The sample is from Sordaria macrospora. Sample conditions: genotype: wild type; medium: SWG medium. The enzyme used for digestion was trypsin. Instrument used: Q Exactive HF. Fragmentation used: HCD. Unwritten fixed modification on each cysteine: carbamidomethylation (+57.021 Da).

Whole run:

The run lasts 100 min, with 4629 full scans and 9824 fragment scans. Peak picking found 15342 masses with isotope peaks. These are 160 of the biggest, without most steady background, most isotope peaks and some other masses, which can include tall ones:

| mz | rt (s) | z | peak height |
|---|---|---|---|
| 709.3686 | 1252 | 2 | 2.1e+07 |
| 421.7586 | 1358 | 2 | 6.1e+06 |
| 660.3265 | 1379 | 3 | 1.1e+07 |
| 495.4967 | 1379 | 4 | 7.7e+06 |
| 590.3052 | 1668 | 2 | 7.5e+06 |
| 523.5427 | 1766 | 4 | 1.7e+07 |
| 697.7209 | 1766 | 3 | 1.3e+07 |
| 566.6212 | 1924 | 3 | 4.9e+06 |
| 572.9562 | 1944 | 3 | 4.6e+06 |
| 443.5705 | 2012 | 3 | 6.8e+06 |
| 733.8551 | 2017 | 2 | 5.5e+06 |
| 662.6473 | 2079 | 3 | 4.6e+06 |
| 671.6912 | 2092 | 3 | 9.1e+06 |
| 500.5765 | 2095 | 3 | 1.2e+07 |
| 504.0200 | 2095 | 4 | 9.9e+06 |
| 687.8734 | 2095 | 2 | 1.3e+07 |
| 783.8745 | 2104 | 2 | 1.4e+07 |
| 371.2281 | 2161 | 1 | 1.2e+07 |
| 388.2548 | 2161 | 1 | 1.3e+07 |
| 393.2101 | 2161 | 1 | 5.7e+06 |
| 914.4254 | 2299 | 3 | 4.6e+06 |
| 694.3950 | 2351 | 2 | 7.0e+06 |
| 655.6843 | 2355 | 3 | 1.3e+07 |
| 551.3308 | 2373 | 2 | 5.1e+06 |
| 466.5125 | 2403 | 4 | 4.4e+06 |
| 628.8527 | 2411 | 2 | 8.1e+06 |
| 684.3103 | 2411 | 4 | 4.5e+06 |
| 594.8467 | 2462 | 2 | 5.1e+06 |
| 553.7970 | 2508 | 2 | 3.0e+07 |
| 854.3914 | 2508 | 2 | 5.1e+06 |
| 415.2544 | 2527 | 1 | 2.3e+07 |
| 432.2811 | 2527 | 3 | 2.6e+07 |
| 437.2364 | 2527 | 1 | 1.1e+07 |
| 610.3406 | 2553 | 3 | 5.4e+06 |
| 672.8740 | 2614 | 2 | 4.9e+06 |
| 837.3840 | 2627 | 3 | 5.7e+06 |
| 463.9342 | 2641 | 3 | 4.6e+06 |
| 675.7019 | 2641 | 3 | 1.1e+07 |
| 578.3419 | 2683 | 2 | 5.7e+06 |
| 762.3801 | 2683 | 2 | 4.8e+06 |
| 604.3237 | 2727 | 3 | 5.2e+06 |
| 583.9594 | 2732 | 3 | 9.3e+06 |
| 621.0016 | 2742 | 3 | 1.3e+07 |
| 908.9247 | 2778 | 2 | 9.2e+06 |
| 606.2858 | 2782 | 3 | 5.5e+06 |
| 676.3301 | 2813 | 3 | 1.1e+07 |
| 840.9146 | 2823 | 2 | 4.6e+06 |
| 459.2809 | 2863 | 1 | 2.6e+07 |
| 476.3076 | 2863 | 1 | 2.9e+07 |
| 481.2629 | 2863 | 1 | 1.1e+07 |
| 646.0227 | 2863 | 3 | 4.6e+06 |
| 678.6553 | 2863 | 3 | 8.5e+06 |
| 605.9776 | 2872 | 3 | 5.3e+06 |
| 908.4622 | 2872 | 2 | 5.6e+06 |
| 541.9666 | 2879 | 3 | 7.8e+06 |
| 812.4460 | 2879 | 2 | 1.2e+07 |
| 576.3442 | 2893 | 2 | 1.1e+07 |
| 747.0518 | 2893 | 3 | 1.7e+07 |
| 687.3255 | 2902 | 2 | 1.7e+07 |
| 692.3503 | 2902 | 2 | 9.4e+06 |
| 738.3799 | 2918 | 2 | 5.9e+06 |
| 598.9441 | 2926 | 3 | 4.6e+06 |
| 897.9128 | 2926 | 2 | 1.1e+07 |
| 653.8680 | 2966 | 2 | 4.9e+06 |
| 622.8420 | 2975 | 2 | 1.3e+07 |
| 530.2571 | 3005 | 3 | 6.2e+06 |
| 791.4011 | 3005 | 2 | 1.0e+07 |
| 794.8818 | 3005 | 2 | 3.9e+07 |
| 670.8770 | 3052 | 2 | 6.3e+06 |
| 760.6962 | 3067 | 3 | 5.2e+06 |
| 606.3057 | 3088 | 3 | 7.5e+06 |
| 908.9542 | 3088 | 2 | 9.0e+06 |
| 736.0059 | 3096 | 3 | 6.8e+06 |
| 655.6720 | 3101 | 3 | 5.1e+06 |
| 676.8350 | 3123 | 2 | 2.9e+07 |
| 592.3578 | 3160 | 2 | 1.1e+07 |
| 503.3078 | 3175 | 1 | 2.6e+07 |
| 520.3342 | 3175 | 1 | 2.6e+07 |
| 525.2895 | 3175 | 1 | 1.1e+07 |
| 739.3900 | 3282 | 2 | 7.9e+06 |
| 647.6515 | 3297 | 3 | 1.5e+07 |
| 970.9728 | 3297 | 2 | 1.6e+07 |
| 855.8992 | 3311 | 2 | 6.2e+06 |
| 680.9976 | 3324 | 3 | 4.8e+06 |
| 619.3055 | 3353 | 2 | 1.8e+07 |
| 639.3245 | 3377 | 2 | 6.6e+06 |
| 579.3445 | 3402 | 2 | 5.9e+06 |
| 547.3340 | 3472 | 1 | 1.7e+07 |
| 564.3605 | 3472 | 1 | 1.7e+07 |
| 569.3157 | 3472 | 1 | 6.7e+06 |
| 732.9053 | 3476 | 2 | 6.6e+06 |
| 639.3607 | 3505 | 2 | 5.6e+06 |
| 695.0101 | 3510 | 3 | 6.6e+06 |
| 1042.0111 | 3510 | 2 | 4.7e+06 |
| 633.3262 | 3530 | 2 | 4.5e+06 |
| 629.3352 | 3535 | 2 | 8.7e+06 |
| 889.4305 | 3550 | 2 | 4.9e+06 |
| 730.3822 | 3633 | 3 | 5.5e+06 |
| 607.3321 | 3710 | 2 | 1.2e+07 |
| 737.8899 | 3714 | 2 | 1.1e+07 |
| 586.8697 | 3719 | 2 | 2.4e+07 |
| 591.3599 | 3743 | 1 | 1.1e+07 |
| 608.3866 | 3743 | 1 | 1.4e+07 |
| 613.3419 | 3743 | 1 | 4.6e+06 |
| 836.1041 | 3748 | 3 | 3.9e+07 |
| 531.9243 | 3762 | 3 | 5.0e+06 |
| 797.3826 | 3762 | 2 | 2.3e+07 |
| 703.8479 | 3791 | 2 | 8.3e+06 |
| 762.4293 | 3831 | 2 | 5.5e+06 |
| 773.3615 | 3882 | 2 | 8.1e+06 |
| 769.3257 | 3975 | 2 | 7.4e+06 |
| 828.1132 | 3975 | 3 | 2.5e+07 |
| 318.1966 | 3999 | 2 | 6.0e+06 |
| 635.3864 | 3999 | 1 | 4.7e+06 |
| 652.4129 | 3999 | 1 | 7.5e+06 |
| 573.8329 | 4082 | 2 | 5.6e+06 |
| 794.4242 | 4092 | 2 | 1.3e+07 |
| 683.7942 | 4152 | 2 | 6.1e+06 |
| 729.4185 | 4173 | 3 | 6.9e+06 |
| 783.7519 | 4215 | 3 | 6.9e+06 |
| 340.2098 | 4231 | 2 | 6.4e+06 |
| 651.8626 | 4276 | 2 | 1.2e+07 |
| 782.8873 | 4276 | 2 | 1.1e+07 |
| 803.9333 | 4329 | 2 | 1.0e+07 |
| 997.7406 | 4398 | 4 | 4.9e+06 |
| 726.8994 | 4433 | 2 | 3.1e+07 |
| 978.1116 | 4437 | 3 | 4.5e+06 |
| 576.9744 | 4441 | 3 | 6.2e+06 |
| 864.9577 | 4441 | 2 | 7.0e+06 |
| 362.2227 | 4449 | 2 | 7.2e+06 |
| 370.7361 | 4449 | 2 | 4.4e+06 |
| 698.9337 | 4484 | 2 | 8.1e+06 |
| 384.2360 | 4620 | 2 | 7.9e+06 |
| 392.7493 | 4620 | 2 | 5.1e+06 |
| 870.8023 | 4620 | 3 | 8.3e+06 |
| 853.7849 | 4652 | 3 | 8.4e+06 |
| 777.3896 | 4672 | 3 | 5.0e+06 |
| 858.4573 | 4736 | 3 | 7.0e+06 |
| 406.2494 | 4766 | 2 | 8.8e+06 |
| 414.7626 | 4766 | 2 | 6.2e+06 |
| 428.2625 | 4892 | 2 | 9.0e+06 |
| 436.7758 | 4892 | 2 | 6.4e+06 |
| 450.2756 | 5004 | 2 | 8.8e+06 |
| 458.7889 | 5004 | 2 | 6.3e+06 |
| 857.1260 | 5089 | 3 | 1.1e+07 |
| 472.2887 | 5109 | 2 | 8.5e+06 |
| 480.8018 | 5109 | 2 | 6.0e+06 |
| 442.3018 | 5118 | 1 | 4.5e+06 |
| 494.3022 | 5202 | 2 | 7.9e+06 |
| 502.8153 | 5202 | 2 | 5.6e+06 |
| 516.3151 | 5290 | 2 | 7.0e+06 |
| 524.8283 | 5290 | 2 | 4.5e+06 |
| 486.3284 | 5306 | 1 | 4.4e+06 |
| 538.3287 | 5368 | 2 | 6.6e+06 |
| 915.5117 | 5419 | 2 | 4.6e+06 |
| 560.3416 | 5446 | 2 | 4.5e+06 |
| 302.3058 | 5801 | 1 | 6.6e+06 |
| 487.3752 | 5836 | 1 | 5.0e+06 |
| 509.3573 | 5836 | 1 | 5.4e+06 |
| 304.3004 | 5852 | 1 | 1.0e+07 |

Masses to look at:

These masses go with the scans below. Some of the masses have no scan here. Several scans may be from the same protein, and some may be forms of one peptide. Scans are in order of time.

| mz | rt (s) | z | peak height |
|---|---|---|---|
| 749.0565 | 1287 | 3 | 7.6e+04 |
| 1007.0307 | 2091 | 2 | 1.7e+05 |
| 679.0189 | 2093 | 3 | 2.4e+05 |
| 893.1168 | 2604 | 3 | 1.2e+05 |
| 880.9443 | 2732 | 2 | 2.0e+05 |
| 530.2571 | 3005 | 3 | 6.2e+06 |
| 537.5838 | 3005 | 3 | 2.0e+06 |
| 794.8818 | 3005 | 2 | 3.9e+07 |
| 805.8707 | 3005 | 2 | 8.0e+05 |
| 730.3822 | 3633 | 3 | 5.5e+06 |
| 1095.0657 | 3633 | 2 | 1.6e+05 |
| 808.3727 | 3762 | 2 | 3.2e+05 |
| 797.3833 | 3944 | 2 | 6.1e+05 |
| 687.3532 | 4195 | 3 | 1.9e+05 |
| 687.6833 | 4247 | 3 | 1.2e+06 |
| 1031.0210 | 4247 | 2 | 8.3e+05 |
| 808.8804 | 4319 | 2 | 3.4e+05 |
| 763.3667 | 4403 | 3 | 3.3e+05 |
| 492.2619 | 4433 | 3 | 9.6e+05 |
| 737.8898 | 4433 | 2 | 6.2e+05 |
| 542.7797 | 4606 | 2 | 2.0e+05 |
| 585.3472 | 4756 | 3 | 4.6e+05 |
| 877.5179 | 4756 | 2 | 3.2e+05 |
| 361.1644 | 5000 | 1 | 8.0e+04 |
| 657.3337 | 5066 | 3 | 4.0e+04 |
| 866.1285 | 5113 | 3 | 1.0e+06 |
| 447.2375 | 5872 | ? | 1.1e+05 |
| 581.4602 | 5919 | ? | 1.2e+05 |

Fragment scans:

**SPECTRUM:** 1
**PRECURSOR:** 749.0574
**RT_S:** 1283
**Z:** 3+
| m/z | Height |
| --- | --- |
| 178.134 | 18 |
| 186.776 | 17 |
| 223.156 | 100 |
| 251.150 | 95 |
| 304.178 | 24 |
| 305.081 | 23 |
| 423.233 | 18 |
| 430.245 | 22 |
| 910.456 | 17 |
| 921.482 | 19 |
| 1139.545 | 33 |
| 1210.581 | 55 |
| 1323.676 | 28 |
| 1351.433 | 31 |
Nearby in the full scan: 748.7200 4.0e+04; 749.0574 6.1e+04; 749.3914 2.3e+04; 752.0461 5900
Ions assigned: {"223.156": "a2", "251.150": "b2", "304.178": "b3-H2O", "423.233": "b4", "430.245": "y4", "910.456": "y8", "921.482": "b10", "1139.545": "y11", "1210.581": "y12", "1323.676": "y13"}
Proposed peptide: HLATGTPSGVIAGATSHQQPSAR as its M+1 isotope
How sure: probable, 90%
Source protein: Uncharacterized protein (SMACR_06091, A0A8S8ZSS7)

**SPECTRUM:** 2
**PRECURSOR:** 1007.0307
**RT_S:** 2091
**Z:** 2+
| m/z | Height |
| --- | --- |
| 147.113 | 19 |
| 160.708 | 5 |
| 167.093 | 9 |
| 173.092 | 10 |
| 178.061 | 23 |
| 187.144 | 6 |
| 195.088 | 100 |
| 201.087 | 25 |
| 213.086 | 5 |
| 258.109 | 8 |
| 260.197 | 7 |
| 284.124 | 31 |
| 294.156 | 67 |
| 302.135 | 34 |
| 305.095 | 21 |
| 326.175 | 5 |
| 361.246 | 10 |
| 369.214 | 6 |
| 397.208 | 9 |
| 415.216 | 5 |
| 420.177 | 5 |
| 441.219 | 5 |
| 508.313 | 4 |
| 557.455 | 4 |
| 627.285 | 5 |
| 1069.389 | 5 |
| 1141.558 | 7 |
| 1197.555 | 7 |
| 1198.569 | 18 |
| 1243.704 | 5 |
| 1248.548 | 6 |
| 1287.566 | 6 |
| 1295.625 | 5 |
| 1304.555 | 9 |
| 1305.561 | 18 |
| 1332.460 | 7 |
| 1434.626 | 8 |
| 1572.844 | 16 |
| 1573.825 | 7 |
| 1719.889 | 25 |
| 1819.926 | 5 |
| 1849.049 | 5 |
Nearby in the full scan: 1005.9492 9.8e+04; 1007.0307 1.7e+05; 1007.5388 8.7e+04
Ions assigned: {"147.113": "y1", "167.093": "a2", "195.088": "b2", "258.109": "internal EQ", "260.197": "y2", "294.156": "b3", "361.246": "y3", "369.214": "internal GTPL", "441.219": "b4", "508.313": "y4", "627.285": "b6", "1295.625": "b12", "1572.844": "y14", "1719.889": "y15"}
Proposed peptide: GHVFGEEQRPGTPLFTIK
How sure: confident, 99%
Source protein: Elongation factor 2 (SMACR_00852, A0A8S9A7J5)

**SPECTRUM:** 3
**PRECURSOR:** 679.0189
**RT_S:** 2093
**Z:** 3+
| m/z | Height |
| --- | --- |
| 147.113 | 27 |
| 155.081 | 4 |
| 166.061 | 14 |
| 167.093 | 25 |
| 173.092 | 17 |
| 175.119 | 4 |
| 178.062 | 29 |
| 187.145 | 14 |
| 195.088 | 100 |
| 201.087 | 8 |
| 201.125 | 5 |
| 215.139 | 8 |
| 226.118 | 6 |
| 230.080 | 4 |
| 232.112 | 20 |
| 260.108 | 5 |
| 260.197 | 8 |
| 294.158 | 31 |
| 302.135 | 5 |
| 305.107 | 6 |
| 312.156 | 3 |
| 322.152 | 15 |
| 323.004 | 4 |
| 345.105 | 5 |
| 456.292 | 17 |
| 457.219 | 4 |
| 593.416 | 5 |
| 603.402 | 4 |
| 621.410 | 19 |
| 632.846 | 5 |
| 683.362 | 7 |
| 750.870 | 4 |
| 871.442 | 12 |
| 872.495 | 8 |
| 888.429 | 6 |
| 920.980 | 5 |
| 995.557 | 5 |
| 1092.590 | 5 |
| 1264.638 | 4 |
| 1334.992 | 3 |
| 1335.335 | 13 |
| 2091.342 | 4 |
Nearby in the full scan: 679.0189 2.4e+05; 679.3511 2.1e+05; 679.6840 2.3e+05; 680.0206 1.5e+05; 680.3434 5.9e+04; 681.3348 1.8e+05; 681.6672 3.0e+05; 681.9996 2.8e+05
Ions assigned: {"147.113": "y1", "155.081": "internal PG", "167.093": "a2", "187.145": "internal TI-CO", "195.088": "b2", "215.139": "internal TI", "260.197": "y2", "294.158": "b3", "871.442": "y15 2+", "888.429": "b16 2+", "920.980": "y16 2+"}
Proposed peptide: GHVFGEEQRPGTPLFTIK + a sodium ion in place of a proton (+21.982 Da) (site open)
How sure: possible, 40%
Source protein: Elongation factor 2 (SMACR_00852, A0A8S9A7J5), if the peptide is right

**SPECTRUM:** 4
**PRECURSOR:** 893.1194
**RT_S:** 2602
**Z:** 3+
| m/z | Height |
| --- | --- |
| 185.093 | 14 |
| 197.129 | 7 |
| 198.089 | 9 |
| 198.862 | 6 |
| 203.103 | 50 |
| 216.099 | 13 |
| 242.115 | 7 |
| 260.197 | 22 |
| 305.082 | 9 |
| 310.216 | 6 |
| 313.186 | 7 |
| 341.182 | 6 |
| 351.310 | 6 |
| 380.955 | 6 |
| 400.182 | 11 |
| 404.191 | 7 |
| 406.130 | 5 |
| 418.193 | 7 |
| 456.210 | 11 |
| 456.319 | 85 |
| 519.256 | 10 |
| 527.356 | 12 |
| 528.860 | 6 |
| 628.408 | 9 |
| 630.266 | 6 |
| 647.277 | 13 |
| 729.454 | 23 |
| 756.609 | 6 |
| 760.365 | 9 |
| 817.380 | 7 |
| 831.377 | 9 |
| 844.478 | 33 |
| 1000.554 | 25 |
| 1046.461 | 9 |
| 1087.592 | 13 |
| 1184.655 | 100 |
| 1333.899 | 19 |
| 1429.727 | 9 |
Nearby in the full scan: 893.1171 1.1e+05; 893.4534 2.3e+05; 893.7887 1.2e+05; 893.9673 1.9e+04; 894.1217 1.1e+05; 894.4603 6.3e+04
Ions assigned: {"185.093": "b2-H2O", "197.129": "internal PV", "198.089": "internal SQ-H2O", "203.103": "b2", "216.099": "internal SQ", "242.115": "internal PSG", "260.197": "y2", "310.216": "internal PVI", "341.182": "internal PSGV", "400.182": "b4-H2O", "418.193": "b4", "456.210": "internal PSGVD", "456.319": "y4", "527.356": "y5", "628.408": "y6", "647.277": "internal PGNYNT", "729.454": "y7", "844.478": "y8", "1046.461": "b10-H2O", "1087.592": "y11", "1184.655": "y12"}
Proposed peptide: TTSQPGNYNTLASGTPSGVDTTAPVIK
How sure: probable, 90%
Source protein: Uncharacterized protein (SMACR_06091, A0A8S8ZSS7)

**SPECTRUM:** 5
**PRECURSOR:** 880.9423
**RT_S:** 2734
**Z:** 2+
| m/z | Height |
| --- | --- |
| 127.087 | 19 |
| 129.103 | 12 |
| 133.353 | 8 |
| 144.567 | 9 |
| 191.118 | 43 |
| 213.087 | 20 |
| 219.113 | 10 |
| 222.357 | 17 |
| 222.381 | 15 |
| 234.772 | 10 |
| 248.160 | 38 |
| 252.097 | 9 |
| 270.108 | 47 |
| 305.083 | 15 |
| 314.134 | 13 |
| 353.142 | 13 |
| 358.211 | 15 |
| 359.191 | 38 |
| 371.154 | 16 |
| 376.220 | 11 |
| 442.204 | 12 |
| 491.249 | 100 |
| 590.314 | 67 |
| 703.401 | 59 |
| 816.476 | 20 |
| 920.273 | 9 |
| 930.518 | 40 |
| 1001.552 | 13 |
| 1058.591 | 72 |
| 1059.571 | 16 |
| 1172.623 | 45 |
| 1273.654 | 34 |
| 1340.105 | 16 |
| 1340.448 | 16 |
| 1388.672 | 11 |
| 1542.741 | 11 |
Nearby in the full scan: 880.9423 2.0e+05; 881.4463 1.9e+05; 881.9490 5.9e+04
Ions assigned: {"129.103": "y1-H2O", "191.118": "a2", "213.087": "internal PD", "219.113": "b2", "248.160": "y2", "270.108": "internal GPD", "314.134": "internal PDT", "358.211": "y3-H2O", "359.191": "y3-NH3", "371.154": "internal GPDT", "376.220": "y3", "491.249": "y4", "590.314": "y5", "703.401": "y6", "816.476": "y7", "930.518": "y8", "1001.552": "y9", "1058.591": "y10", "1172.623": "y11", "1273.654": "y12"}
Proposed peptide: AFGPDTNGANLLVDQTK
How sure: confident, 99%
Source protein: Elongation factor 2 (SMACR_00852, A0A8S9A7J5)

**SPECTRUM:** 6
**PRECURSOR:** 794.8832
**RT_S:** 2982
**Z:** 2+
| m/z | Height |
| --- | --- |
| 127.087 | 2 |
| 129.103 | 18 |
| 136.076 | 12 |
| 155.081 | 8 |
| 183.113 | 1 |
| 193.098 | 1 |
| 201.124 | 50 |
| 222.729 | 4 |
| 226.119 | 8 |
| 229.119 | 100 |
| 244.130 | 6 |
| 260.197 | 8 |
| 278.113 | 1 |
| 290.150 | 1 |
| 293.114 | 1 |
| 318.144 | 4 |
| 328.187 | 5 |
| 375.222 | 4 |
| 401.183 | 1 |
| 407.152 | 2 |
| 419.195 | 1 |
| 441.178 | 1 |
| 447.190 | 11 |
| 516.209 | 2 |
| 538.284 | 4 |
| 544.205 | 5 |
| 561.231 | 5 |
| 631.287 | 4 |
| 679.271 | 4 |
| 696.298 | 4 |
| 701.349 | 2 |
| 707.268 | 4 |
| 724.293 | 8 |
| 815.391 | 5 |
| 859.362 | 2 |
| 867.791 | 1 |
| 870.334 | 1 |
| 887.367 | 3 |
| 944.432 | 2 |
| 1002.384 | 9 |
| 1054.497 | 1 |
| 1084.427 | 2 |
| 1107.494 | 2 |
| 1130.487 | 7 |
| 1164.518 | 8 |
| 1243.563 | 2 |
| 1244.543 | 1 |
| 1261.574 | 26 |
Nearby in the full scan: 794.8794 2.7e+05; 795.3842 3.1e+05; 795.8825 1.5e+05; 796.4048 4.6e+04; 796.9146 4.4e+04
Ions assigned: {"127.087": "internal PG-CO", "136.076": "Y immonium", "155.081": "internal PG", "201.124": "a2", "229.119": "b2", "244.130": "internal DK", "260.197": "y2", "278.113": "internal NY", "293.114": "internal YE", "318.144": "internal PGY", "328.187": "b3", "375.222": "y3", "407.152": "internal YEN", "441.178": "internal NYY", "447.190": "internal PGYE", "538.284": "y4", "561.231": "internal PGYEN", "631.287": "y10 2+", "701.349": "y5", "724.293": "internal PGYENY", "815.391": "y6", "944.432": "y7", "1107.494": "y8", "1164.518": "y9", "1243.563": "y10-H2O", "1244.543": "y10-NH3", "1261.574": "y10"}
Proposed peptide: VEVPGYENYYDKL
How sure: confident, 99%
Source protein: Elongation factor 2 (SMACR_00852, A0A8S9A7J5)

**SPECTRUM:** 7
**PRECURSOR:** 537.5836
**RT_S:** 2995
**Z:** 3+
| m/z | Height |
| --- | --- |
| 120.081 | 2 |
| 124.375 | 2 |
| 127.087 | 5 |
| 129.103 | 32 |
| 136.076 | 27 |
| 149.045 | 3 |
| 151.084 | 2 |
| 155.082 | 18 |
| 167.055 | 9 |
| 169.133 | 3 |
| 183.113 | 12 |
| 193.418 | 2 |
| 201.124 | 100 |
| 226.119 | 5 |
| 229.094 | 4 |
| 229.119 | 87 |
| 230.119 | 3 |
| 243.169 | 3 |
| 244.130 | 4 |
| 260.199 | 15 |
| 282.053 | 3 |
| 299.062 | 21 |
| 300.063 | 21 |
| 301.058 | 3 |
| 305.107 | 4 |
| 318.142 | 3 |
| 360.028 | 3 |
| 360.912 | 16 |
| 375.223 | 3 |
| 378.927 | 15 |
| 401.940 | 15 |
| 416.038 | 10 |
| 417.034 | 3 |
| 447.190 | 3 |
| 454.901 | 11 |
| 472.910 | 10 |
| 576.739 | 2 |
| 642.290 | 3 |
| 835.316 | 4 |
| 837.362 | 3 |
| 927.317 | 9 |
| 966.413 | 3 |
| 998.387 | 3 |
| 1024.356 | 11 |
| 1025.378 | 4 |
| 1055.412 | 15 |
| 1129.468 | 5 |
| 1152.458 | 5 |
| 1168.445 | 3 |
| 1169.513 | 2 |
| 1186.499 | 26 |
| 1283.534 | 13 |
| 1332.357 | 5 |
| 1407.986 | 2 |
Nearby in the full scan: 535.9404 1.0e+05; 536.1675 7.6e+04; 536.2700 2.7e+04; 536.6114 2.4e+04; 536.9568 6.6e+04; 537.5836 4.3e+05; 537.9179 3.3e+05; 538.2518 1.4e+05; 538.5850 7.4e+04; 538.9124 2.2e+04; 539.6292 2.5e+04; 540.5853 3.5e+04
Relative to scan 6, this peptide measures about 21.98 Da heavier. Shared peaks include that scan's b2, y2 and y3. Shifted by that mass, divided by the ion's charge: scan 6's y7 to 966.413, y8 to 1129.468, y9 to 1186.499, y10 to 1283.534, y10 2+ to 642.290.
Ions assigned: {"127.087": "internal PG-CO", "136.076": "Y immonium", "155.082": "internal PG", "201.124": "a2", "229.119": "b2", "230.119": "b2 isotope", "243.169": "y2-NH3", "244.130": "internal DK", "260.199": "y2", "318.142": "internal PGY", "375.223": "y3", "642.290": "y10 2+", "966.413": "y7", "1129.468": "y8", "1186.499": "y9", "1283.534": "y10"}
Proposed peptide: VEVPGYENYYDKL with a sodium ion in place of a proton (+21.982 Da) (unlocalised)
How sure: probable, 90%
Source protein: Elongation factor 2 (SMACR_00852, A0A8S9A7J5)

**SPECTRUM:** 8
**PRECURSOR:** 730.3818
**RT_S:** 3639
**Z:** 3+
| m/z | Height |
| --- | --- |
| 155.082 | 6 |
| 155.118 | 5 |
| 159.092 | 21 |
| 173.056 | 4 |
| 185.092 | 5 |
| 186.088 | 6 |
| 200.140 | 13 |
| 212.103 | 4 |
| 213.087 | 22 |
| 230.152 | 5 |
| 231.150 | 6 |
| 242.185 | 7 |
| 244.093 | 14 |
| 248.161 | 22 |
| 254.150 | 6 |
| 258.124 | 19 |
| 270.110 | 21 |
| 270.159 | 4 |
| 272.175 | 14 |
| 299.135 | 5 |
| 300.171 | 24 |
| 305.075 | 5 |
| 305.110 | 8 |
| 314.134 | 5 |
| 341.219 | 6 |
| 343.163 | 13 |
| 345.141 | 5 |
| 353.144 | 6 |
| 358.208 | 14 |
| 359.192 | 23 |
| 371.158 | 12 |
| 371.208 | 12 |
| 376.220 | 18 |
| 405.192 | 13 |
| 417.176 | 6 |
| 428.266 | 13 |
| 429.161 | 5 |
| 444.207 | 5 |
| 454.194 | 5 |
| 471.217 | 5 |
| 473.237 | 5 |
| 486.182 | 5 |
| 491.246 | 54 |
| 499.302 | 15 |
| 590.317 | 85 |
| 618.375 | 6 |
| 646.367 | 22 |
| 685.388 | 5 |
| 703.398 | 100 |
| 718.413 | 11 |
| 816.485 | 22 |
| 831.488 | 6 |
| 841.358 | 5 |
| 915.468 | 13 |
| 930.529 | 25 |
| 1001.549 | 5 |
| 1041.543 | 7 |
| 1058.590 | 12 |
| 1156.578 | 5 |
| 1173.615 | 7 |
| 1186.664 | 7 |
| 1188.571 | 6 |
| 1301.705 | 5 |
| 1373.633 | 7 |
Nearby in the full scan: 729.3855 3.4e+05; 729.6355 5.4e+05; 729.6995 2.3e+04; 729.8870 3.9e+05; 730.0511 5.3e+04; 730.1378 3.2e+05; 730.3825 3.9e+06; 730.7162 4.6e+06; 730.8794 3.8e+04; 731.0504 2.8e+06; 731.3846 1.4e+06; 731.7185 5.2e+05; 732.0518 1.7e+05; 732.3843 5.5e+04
Against scan 5, the neutral mass is about 428.25 Da heavier. Shared peaks include scan 5's y2, y3, y4, y5, y7, y8, y9 and y10.
Ions assigned: {"155.082": "internal GP", "159.092": "W immonium", "173.056": "internal N(deam)G", "185.092": "internal PD-CO", "186.088": "internal AN", "213.087": "internal PD", "230.152": "y2-H2O", "242.185": "b2", "244.093": "internal DQ", "248.161": "y2", "258.124": "internal WA", "270.110": "internal GPD", "272.175": "internal IW-CO", "300.171": "internal IW", "314.134": "internal PDT", "341.219": "internal NLL", "343.163": "internal VDQ", "345.141": "internal DQT", "358.208": "y3-H2O", "359.192": "y3-NH3", "371.158": "internal GPDT", "371.208": "internal IWA", "376.220": "y3", "405.192": "internal WAF", "417.176": "internal FGPD", "428.266": "b3", "429.161": "internal PDTN(deam)", "444.207": "internal VDQT", "473.237": "y4-H2O", "486.182": "internal PDTN(deam)G", "491.246": "y4", "499.302": "b4", "590.317": "y5", "618.375": "a5", "646.367": "b5", "685.388": "b6-H2O", "703.398": "b6", "816.485": "y7", "915.468": "b8", "930.529": "y8", "1001.549": "y9", "1041.543": "y10-NH3", "1058.590": "y10", "1156.578": "y11-NH3", "1173.615": "y11", "1188.571": "b11", "1373.633": "b13"}
Proposed peptide: KIWAFGPDTN(deam)GANLLVDQTK
How sure: confident, 99%
Source protein: Elongation factor 2 (SMACR_00852, A0A8S9A7J5)

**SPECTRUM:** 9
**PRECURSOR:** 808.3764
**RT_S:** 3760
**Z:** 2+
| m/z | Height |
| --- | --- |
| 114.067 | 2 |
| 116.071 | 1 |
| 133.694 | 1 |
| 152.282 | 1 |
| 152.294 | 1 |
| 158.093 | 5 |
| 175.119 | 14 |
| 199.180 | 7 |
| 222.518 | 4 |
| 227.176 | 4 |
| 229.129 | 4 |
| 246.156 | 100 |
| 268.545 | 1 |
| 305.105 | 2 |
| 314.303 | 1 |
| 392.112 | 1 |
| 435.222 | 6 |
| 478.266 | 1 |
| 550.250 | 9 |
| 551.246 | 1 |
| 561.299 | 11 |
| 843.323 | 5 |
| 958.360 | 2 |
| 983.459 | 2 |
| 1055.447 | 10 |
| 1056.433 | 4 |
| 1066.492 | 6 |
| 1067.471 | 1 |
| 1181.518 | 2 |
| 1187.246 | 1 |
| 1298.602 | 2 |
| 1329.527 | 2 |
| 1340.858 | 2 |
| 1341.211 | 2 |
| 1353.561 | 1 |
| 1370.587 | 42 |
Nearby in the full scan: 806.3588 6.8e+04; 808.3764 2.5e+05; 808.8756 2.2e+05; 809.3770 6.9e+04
Ions assigned: {"158.093": "y1-NH3", "175.119": "y1", "199.180": "a2", "227.176": "b2", "229.129": "y2-NH3", "246.156": "y2", "435.222": "b4", "550.250": "b5", "561.299": "y5", "1055.447": "b9", "1066.492": "y9", "1181.518": "y10", "1370.587": "b12"}
Proposed peptide: ILADDFGWDVTDAR with a sodium ion in place of a proton (+21.982 Da) (unlocalised)
How sure: possible, 40%
Source protein: Elongation factor 2 (SMACR_00852, A0A8S9A7J5), if the peptide is right

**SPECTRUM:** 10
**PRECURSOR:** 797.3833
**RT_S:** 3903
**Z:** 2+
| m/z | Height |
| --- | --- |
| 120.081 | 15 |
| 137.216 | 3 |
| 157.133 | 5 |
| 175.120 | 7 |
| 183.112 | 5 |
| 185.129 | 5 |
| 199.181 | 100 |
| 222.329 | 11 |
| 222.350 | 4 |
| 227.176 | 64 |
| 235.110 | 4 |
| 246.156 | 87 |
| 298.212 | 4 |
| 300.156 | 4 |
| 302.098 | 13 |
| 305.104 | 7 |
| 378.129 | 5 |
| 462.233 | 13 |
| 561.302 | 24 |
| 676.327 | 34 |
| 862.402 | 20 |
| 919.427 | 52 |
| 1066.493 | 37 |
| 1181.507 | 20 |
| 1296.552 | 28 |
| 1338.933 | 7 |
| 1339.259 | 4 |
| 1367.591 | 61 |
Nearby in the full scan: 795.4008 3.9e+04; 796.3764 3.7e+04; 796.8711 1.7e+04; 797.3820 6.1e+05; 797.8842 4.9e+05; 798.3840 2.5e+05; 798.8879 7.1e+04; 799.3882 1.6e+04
Ions assigned: {"120.081": "F immonium", "157.133": "internal LA-CO", "175.120": "y1", "185.129": "internal LA", "199.181": "a2", "227.176": "b2", "246.156": "y2", "298.212": "b3", "300.156": "internal LAD", "302.098": "internal ADD", "378.129": "internal DDF", "462.233": "y4", "561.302": "y5", "676.327": "y6", "862.402": "y7", "919.427": "y8", "1066.493": "y9", "1181.507": "y10", "1296.552": "y11", "1367.591": "y12"}
Proposed peptide: ILADDFGWDVTDAR
How sure: confident, 99%
Source protein: Elongation factor 2 (SMACR_00852, A0A8S9A7J5)

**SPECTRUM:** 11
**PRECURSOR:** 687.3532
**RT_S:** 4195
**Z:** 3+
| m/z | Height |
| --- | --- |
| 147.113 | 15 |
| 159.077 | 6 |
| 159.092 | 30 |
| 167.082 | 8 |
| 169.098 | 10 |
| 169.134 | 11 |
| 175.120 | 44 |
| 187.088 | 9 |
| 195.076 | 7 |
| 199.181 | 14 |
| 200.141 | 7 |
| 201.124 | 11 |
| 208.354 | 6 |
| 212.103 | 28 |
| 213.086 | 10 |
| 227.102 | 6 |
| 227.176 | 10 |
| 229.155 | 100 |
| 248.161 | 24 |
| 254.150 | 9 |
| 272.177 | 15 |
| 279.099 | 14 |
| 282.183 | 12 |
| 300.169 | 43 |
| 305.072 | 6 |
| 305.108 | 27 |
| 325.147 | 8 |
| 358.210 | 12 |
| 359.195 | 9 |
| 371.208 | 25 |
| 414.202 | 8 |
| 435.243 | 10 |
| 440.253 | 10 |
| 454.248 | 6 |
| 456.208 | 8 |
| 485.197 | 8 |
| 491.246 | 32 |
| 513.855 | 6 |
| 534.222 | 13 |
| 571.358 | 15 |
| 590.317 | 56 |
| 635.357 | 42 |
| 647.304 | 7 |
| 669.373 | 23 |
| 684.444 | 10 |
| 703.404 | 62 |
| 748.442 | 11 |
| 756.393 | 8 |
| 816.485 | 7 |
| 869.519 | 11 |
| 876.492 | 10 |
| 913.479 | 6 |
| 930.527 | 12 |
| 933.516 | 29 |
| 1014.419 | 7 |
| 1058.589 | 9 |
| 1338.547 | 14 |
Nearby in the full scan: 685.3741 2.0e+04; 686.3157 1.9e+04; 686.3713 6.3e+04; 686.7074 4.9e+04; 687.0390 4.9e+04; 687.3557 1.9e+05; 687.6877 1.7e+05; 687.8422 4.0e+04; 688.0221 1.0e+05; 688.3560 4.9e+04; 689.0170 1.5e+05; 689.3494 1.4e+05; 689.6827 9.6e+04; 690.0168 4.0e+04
Compared with scan 5, the neutral mass is about 299.17 Da heavier. The peaks in common include scan 5's y2, y4, y5, y6, y7, y8 and y10.
Ions assigned: {"147.113": "y1", "159.092": "W immonium", "248.161": "y2", "272.177": "a2", "300.169": "b2", "358.210": "y3-H2O", "359.195": "y3-NH3", "371.208": "b3", "485.197": "internal PDTNG", "491.246": "y4", "590.317": "y5", "703.404": "y6", "816.485": "y7", "930.527": "y8", "1058.589": "y10"}
Proposed peptide: IWAFGPDTNGANLLVDQTK
How sure: confident, 99%
Source protein: Elongation factor 2 (SMACR_00852, A0A8S9A7J5)

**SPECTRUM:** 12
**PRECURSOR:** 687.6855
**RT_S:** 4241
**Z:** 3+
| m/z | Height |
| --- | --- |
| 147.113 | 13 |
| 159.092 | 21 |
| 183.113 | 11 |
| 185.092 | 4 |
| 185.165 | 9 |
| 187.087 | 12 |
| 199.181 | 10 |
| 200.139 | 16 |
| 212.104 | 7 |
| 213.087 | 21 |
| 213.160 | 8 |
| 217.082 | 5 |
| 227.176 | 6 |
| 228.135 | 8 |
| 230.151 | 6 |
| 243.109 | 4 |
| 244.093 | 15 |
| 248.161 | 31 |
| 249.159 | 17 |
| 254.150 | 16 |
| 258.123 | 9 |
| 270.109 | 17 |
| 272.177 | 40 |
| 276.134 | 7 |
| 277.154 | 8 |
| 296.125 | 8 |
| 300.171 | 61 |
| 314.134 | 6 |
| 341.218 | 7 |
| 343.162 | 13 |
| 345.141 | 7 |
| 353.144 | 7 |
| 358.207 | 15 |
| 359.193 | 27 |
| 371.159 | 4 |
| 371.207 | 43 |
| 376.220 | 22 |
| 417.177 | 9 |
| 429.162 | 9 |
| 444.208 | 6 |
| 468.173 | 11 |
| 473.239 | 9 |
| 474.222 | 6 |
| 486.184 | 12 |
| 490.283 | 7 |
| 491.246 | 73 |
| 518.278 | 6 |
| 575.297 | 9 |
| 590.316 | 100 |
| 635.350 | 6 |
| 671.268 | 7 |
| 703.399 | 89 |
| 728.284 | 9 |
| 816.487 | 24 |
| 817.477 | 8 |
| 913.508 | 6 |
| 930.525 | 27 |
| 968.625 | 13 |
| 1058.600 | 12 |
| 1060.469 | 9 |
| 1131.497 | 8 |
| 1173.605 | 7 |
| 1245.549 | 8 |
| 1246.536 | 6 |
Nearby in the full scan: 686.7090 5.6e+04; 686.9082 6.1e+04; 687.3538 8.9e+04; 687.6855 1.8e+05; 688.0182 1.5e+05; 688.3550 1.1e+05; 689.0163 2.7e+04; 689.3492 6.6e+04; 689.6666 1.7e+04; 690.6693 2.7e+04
Against scan 11, the neutral mass is about 1.00 Da heavier. Recurring here: scan 11's y1, y2, y4, y5, y6, y7, y8 and y10.
Ions assigned: {"147.113": "y1", "159.092": "W immonium", "185.092": "internal PD-CO", "185.165": "internal LV-CO", "199.181": "internal LL-CO", "200.139": "internal NL-CO", "213.087": "internal PD", "213.160": "internal LV", "217.082": "internal DT", "227.176": "internal LL", "228.135": "internal NL", "230.151": "y2-H2O", "243.109": "internal GAN", "244.093": "internal DQ", "248.161": "y2", "258.123": "internal WA", "270.109": "internal GPD", "272.177": "a2", "276.134": "internal AFG", "296.125": "internal PDT-H2O", "300.171": "b2", "314.134": "internal PDT", "341.218": "internal NLL", "343.162": "internal VDQ", "345.141": "internal DQT", "358.207": "y3-H2O", "359.193": "y3-NH3", "371.159": "internal GPDT", "371.207": "b3", "376.220": "y3", "417.177": "internal FGPD", "429.162": "internal PDTN(deam)", "444.208": "internal VDQT", "473.239": "y4-H2O", "474.222": "y4-NH3", "486.184": "internal PDTN(deam)G", "490.283": "a4", "491.246": "y4", "518.278": "b4", "575.297": "b5", "590.316": "y5", "703.399": "y6", "816.487": "y7", "913.508": "y8-NH3", "930.525": "y8", "1058.600": "y10", "1060.469": "b10", "1131.497": "b11", "1173.605": "y11", "1245.549": "b12"}
Proposed peptide: IWAFGPDTN(deam)GANLLVDQTK
How sure: probable, 95%
Source protein: Elongation factor 2 (SMACR_00852, A0A8S9A7J5)

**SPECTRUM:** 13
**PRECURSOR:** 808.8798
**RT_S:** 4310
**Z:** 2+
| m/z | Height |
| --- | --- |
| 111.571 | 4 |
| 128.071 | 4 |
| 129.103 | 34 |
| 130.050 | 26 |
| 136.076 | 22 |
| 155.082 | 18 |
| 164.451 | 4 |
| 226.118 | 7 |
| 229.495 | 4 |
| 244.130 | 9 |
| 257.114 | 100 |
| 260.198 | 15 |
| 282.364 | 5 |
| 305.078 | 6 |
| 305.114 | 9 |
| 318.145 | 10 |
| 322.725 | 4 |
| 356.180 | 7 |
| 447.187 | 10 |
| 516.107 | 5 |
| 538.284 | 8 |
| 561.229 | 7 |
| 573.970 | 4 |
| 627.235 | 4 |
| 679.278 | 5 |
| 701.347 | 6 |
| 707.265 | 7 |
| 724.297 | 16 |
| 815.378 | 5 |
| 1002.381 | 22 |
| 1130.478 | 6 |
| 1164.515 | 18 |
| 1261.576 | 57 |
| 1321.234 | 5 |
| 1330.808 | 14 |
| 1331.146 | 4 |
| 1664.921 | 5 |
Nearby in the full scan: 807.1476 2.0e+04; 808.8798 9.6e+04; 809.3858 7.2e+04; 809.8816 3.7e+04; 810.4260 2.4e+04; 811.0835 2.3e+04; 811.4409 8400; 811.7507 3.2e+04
Relative to scan 6, this peptide measures about 27.99 Da heavier. The peaks in common include that scan's y2, y4, y5, y6, y9 and y10. Moved by the same mass: that scan's b2 to 257.114, b3 to 356.180.
Ions assigned: {"128.071": "b1", "136.076": "Y immonium", "155.082": "internal PG", "244.130": "internal DK", "257.114": "b2", "260.198": "y2", "318.145": "internal PGY", "356.180": "b3", "447.187": "internal PGYE", "538.284": "y4", "561.229": "internal PGYEN", "701.347": "y5", "815.378": "y6", "1164.515": "y9", "1261.576": "y10"}
Proposed peptide: (fo)-VEVPGYENYYDKL
How sure: probable, 85%
Source protein: Elongation factor 2 (SMACR_00852, A0A8S9A7J5)

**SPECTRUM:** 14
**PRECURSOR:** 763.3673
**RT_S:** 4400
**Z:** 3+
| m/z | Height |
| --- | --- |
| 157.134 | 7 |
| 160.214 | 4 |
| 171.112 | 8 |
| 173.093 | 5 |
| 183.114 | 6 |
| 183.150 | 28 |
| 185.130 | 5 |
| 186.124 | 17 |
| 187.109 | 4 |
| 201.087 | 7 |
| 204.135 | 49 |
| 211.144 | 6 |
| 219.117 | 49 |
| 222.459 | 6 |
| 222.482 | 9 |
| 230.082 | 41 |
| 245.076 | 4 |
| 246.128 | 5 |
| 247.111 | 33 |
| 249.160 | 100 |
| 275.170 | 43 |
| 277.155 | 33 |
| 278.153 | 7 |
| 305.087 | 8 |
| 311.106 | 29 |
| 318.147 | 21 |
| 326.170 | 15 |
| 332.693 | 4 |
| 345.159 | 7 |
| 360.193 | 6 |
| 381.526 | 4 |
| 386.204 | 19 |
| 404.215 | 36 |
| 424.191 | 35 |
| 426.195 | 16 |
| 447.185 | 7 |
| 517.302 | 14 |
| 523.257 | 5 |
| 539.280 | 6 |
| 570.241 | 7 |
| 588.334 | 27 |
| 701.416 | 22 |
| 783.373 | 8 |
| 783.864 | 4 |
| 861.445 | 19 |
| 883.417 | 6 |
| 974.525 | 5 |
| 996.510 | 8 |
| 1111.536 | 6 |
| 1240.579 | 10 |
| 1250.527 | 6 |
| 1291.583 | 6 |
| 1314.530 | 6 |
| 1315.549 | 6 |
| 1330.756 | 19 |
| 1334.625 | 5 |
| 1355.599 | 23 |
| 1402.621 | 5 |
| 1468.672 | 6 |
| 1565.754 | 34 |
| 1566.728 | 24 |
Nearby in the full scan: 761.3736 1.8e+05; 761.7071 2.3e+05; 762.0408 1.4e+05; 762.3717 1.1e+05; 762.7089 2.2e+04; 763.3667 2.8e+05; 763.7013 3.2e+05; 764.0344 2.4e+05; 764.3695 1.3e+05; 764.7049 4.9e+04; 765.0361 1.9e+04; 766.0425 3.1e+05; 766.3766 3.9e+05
Ions assigned: {"157.134": "internal LA-CO", "171.112": "internal VA", "173.093": "internal AE-CO", "183.150": "internal PL-CO", "185.130": "internal LA", "186.124": "y2-H2O", "187.109": "y2-NH3", "201.087": "internal AE", "204.135": "y2", "211.144": "internal PL", "219.117": "internal M(ox)V-CO", "245.076": "internal DE", "247.111": "internal M(ox)V", "249.160": "a2", "275.170": "y3", "277.155": "b2", "311.106": "internal YM(ox)", "318.147": "internal M(ox)VA", "326.170": "internal PLD", "345.159": "internal CLA", "360.193": "b3-CH4SO", "386.204": "y4-H2O", "404.215": "y4", "424.191": "b3", "447.185": "internal M(ox)VAE", "517.302": "y5", "523.257": "b4", "588.334": "y6", "701.416": "y7", "783.373": "y14 2+", "861.445": "y8", "883.417": "y16 2+", "974.525": "y9", "1111.536": "y10", "1240.579": "y11", "1314.530": "b11", "1355.599": "y12", "1468.672": "y13", "1565.754": "y14"}
Proposed peptide: LYM(ox)VAEPLDEDLCLAIEAGK plus a sodium ion in place of a proton (+21.982 Da), site not determined
How sure: probable, 90%
Source protein: Elongation factor 2 (SMACR_00852, A0A8S9A7J5)

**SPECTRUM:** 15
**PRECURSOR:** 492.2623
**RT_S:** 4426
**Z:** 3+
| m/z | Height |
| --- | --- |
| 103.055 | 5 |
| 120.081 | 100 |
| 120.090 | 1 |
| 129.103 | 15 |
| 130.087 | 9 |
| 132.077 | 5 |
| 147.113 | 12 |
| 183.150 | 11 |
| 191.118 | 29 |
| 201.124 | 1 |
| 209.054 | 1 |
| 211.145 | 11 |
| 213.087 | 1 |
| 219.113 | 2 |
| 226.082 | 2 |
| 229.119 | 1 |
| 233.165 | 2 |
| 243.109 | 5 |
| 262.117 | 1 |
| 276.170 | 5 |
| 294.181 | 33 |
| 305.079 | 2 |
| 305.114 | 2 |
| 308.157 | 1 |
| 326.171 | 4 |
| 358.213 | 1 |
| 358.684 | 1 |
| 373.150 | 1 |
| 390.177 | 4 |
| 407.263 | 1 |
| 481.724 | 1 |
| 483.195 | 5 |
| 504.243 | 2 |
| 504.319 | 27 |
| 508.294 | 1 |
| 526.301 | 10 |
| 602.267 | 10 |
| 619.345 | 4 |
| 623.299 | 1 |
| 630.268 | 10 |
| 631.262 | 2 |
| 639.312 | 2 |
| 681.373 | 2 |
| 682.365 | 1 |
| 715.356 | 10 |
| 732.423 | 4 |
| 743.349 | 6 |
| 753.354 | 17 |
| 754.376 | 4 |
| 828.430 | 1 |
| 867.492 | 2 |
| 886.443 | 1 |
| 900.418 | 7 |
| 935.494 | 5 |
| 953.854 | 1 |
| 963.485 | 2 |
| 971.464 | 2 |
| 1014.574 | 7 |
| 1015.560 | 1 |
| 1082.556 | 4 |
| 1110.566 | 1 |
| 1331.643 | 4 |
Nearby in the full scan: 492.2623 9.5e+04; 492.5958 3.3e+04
Ions assigned: no assignments
Proposed peptide: no confident match

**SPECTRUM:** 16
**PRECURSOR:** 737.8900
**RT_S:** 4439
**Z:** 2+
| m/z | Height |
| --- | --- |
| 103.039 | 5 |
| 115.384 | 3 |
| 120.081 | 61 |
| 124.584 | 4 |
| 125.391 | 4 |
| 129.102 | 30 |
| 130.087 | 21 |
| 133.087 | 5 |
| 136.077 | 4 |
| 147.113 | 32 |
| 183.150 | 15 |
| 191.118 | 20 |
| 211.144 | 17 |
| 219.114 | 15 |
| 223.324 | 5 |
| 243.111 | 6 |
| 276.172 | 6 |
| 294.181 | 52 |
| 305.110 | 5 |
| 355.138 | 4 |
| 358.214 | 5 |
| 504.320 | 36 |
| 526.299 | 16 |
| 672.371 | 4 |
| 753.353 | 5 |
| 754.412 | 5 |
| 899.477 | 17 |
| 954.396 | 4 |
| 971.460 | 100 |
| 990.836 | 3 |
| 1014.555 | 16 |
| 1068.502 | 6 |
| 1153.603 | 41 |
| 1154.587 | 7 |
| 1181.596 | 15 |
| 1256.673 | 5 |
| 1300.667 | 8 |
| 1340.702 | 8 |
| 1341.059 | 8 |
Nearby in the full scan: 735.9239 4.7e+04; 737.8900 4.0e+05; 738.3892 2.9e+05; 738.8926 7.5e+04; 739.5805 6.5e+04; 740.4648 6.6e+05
Ions assigned: {"120.081": "F immonium", "129.102": "y1-H2O", "130.087": "y1-NH3", "147.113": "y1", "183.150": "internal PI-CO", "191.118": "a2", "211.144": "internal PI", "219.114": "b2", "243.111": "internal NQ", "276.172": "y2-H2O", "294.181": "y2", "358.214": "internal PIF", "504.320": "y4", "754.412": "y6", "971.460": "b8", "1014.555": "y8", "1068.502": "b9", "1153.603": "a10", "1181.596": "b10", "1256.673": "y10"}
Proposed peptide: AFNQFILDPIFK, carrying a sodium ion in place of a proton (+21.982 Da) at an undetermined site
How sure: probable, 90%
Source protein: Elongation factor 2 (SMACR_00852, A0A8S9A7J5)

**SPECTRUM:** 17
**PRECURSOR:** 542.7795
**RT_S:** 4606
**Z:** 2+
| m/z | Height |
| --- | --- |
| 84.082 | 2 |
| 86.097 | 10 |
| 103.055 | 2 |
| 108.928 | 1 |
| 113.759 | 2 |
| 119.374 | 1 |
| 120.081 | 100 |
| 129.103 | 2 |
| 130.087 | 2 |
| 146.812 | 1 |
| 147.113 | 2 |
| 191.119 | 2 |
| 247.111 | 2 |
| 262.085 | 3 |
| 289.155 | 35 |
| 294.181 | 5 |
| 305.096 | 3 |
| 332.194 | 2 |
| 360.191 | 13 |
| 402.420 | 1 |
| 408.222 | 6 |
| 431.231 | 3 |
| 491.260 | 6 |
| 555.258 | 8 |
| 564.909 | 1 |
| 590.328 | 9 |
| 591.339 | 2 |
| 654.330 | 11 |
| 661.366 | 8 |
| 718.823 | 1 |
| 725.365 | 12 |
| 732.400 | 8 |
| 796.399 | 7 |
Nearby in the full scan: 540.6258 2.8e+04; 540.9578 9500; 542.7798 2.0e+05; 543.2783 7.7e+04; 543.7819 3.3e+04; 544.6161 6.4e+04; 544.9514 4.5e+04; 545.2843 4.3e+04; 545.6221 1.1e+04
Ions assigned: {"84.082": "K-NH3 immonium", "86.097": "L/I immonium", "120.081": "F immonium", "129.103": "y1-H2O", "130.087": "y1-NH3", "147.113": "y1", "247.111": "internal VM(ox)", "262.085": "internal M(ox)N", "289.155": "b2", "294.181": "y2", "332.194": "a3", "360.191": "b3", "408.222": "y3", "431.231": "b4", "491.260": "y4-CH4SO", "555.258": "y4", "590.328": "y5-CH4SO", "654.330": "y5", "661.366": "y6-CH4SO", "725.365": "y6", "732.400": "y7-CH4SO", "796.399": "y7"}
Proposed peptide: (fo)-IFAAVM(ox)NFK
How sure: probable, 90%
Source protein: Elongation factor 2 (SMACR_00852, A0A8S9A7J5)

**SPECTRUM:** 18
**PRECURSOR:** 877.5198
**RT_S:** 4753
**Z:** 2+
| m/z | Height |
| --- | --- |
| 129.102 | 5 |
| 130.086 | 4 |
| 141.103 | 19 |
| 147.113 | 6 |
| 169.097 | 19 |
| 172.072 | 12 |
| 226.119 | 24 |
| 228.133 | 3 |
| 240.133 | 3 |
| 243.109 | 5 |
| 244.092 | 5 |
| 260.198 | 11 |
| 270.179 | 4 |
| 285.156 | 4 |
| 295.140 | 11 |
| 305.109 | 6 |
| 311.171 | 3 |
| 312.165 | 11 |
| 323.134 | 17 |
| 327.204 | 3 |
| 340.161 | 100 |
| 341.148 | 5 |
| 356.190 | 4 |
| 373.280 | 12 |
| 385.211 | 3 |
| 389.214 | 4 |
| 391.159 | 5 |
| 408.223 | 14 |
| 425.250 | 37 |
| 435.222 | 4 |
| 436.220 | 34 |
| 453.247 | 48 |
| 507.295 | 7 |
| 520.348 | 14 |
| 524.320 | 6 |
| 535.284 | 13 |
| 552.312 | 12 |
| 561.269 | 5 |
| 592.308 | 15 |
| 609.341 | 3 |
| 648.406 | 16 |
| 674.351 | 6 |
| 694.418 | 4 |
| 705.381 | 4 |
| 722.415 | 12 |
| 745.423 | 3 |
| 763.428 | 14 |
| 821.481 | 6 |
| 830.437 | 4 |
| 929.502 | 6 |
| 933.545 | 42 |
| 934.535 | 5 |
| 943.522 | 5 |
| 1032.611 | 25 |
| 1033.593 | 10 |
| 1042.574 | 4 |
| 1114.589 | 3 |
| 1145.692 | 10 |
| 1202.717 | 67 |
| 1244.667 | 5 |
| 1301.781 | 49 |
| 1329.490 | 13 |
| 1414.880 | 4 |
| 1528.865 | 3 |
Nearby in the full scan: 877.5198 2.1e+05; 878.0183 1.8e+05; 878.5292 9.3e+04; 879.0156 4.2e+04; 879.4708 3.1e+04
Ions assigned: {"129.102": "y1-H2O", "130.086": "y1-NH3", "141.103": "a2", "147.113": "y1", "169.097": "b2", "172.072": "internal GN", "226.119": "b3", "228.133": "internal NI", "243.109": "internal AGN", "244.092": "internal DQ", "260.198": "y2", "270.179": "internal IVG", "285.156": "internal GNI", "312.165": "a4", "323.134": "b4-NH3", "327.204": "internal NIV", "340.161": "b4", "356.190": "internal AGNI", "373.280": "y3", "385.211": "internal VGID", "391.159": "internal DQF", "425.250": "a5", "436.220": "b5-NH3", "453.247": "b5", "520.348": "y4", "524.320": "a6", "535.284": "b6-NH3", "552.312": "b6", "592.308": "b7-NH3", "609.341": "b7", "648.406": "y5", "705.381": "b8-NH3", "722.415": "b8", "745.423": "y6-H2O", "763.428": "y6", "821.481": "b9", "933.545": "y8", "1032.611": "y9", "1145.692": "y10", "1202.717": "y11", "1301.781": "y12", "1414.880": "y13"}
Proposed peptide: PAGNIVGLVGIDQFLLK
How sure: confident, 99%
Source protein: Elongation factor 2 (SMACR_00852, A0A8S9A7J5)

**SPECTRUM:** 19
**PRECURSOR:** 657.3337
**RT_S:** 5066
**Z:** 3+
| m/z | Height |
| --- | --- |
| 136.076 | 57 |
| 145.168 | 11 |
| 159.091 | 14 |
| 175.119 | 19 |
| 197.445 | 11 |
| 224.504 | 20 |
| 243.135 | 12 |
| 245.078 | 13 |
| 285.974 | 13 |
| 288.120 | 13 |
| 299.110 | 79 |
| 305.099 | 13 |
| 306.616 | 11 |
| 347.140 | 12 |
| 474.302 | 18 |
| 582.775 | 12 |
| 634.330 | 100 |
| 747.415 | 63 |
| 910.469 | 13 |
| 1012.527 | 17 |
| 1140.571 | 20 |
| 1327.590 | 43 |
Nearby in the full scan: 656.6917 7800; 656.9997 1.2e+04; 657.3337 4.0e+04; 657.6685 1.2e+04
Ions assigned: {"136.076": "Y immonium", "159.091": "W immonium", "175.119": "y1", "243.135": "internal EL", "245.078": "internal DE", "288.120": "b3", "347.140": "internal CSV", "474.302": "y4", "634.330": "y5", "747.415": "y6", "910.469": "y7", "1140.571": "y9"}
Proposed peptide: ATDELWLETYLCSVLR as its M+1 isotope
How sure: probable, 90%
Source protein: Uncharacterized protein (SMACR_01089, A0A8S8ZFK4)

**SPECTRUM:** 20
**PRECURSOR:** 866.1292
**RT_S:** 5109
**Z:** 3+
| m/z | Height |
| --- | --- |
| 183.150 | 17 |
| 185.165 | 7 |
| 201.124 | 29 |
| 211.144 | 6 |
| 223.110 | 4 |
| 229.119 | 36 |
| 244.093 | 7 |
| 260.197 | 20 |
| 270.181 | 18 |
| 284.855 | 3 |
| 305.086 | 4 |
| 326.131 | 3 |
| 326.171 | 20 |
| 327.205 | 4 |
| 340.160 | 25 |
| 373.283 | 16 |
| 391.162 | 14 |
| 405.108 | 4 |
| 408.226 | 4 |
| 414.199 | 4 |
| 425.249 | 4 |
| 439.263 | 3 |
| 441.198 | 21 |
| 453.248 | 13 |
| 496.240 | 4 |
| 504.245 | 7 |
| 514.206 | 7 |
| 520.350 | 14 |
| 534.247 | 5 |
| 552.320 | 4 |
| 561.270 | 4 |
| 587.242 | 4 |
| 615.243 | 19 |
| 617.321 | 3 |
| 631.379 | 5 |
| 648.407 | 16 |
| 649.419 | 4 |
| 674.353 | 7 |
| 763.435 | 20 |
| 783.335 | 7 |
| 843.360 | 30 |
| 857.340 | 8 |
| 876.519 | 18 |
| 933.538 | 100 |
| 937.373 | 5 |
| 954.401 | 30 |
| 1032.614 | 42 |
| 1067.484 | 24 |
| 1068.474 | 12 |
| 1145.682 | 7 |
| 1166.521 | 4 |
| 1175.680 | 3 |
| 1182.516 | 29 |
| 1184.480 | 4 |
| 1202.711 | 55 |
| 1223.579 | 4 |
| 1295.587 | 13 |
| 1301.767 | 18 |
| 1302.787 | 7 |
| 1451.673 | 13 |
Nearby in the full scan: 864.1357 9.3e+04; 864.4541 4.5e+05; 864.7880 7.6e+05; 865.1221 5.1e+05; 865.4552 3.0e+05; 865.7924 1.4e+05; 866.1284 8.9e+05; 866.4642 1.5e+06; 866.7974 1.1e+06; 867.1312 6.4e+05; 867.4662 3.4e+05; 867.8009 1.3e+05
Ions assigned: no assignments
Proposed peptide: unknown

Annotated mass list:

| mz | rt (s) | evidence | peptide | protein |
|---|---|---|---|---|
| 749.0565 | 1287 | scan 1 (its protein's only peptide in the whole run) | HLATGTPSGVIAGATSHQQPSAR as its M+1 isotope | Uncharacterized protein (A0A8S8ZSS7) (rests on one peptide) |
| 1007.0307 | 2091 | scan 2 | GHVFGEEQRPGTPLFTIK | Elongation factor 2 (A0A8S9A7J5) |
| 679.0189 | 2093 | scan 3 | GHVFGEEQRPGTPLFTIK with a sodium ion in place of a proton (+21.982 Da) (unlocalised) (only a guess) | Elongation factor 2 (A0A8S9A7J5), if the peptide is right |
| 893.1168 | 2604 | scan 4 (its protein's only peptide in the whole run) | TTSQPGNYNTLASGTPSGVDTTAPVIK | Uncharacterized protein (A0A8S8ZSS7) (rests on one peptide) |
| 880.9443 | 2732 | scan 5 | AFGPDTNGANLLVDQTK | Elongation factor 2 (A0A8S9A7J5) |
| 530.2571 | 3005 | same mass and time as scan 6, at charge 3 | VEVPGYENYYDKL | Elongation factor 2 (A0A8S9A7J5) |
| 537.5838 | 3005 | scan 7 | VEVPGYENYYDKL and a sodium ion in place of a proton (+21.982 Da), position not fixed by the fragments | Elongation factor 2 (A0A8S9A7J5) |
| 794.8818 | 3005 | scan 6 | VEVPGYENYYDKL | Elongation factor 2 (A0A8S9A7J5) |
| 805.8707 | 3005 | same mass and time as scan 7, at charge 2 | VEVPGYENYYDKL + a sodium ion in place of a proton (+21.982 Da) (site open) | Elongation factor 2 (A0A8S9A7J5) |
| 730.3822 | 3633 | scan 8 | KIWAFGPDTN(deam)GANLLVDQTK | Elongation factor 2 (A0A8S9A7J5) |
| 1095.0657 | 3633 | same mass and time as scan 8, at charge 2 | KIWAFGPDTN(deam)GANLLVDQTK | Elongation factor 2 (A0A8S9A7J5) |
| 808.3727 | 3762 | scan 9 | ILADDFGWDVTDAR plus a sodium ion in place of a proton (+21.982 Da), site not determined (only a guess) | Elongation factor 2 (A0A8S9A7J5), if the peptide is right |
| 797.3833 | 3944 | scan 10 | ILADDFGWDVTDAR | Elongation factor 2 (A0A8S9A7J5) |
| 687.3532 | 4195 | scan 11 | IWAFGPDTNGANLLVDQTK | Elongation factor 2 (A0A8S9A7J5) |
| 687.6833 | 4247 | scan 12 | IWAFGPDTN(deam)GANLLVDQTK | Elongation factor 2 (A0A8S9A7J5) |
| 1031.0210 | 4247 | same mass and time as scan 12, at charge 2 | IWAFGPDTN(deam)GANLLVDQTK | Elongation factor 2 (A0A8S9A7J5) |
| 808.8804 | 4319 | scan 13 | (fo)-VEVPGYENYYDKL | Elongation factor 2 (A0A8S9A7J5) |
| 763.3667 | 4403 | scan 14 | LYM(ox)VAEPLDEDLCLAIEAGK and a sodium ion in place of a proton (+21.982 Da), position not fixed by the fragments | Elongation factor 2 (A0A8S9A7J5) |
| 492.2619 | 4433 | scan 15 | unknown | - |
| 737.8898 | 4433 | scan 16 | AFNQFILDPIFK and a sodium ion in place of a proton (+21.982 Da), position not fixed by the fragments | Elongation factor 2 (A0A8S9A7J5) |
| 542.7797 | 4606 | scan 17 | (fo)-IFAAVM(ox)NFK | Elongation factor 2 (A0A8S9A7J5) |
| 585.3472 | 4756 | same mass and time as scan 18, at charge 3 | PAGNIVGLVGIDQFLLK | Elongation factor 2 (A0A8S9A7J5) |
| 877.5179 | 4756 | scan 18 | PAGNIVGLVGIDQFLLK | Elongation factor 2 (A0A8S9A7J5) |
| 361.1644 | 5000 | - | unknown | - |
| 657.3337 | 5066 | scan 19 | ATDELWLETYLCSVLR as its M+1 isotope | Uncharacterized protein (A0A8S8ZFK4) |
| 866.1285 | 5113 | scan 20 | unknown | - |
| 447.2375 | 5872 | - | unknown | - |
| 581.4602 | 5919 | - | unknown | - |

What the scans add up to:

- Scans 1 and 4: 2 peptides of Uncharacterized protein (SMACR_06091, A0A8S8ZSS7). These scans cover residues 325-351 and 428-450 of its 1006 residues.
- Scans 2, 5, 6, 7, 8, 10, 11, 12, 13, 14, 16, 17 and 18: 10 peptides of Elongation factor 2 (SMACR_00852, A0A8S9A7J5). These scans cover residues 273-293, 450-466, 587-606, 619-652, 753-770 and 832-844 of its 844 residues. Scans 3 and 9 may belong here too.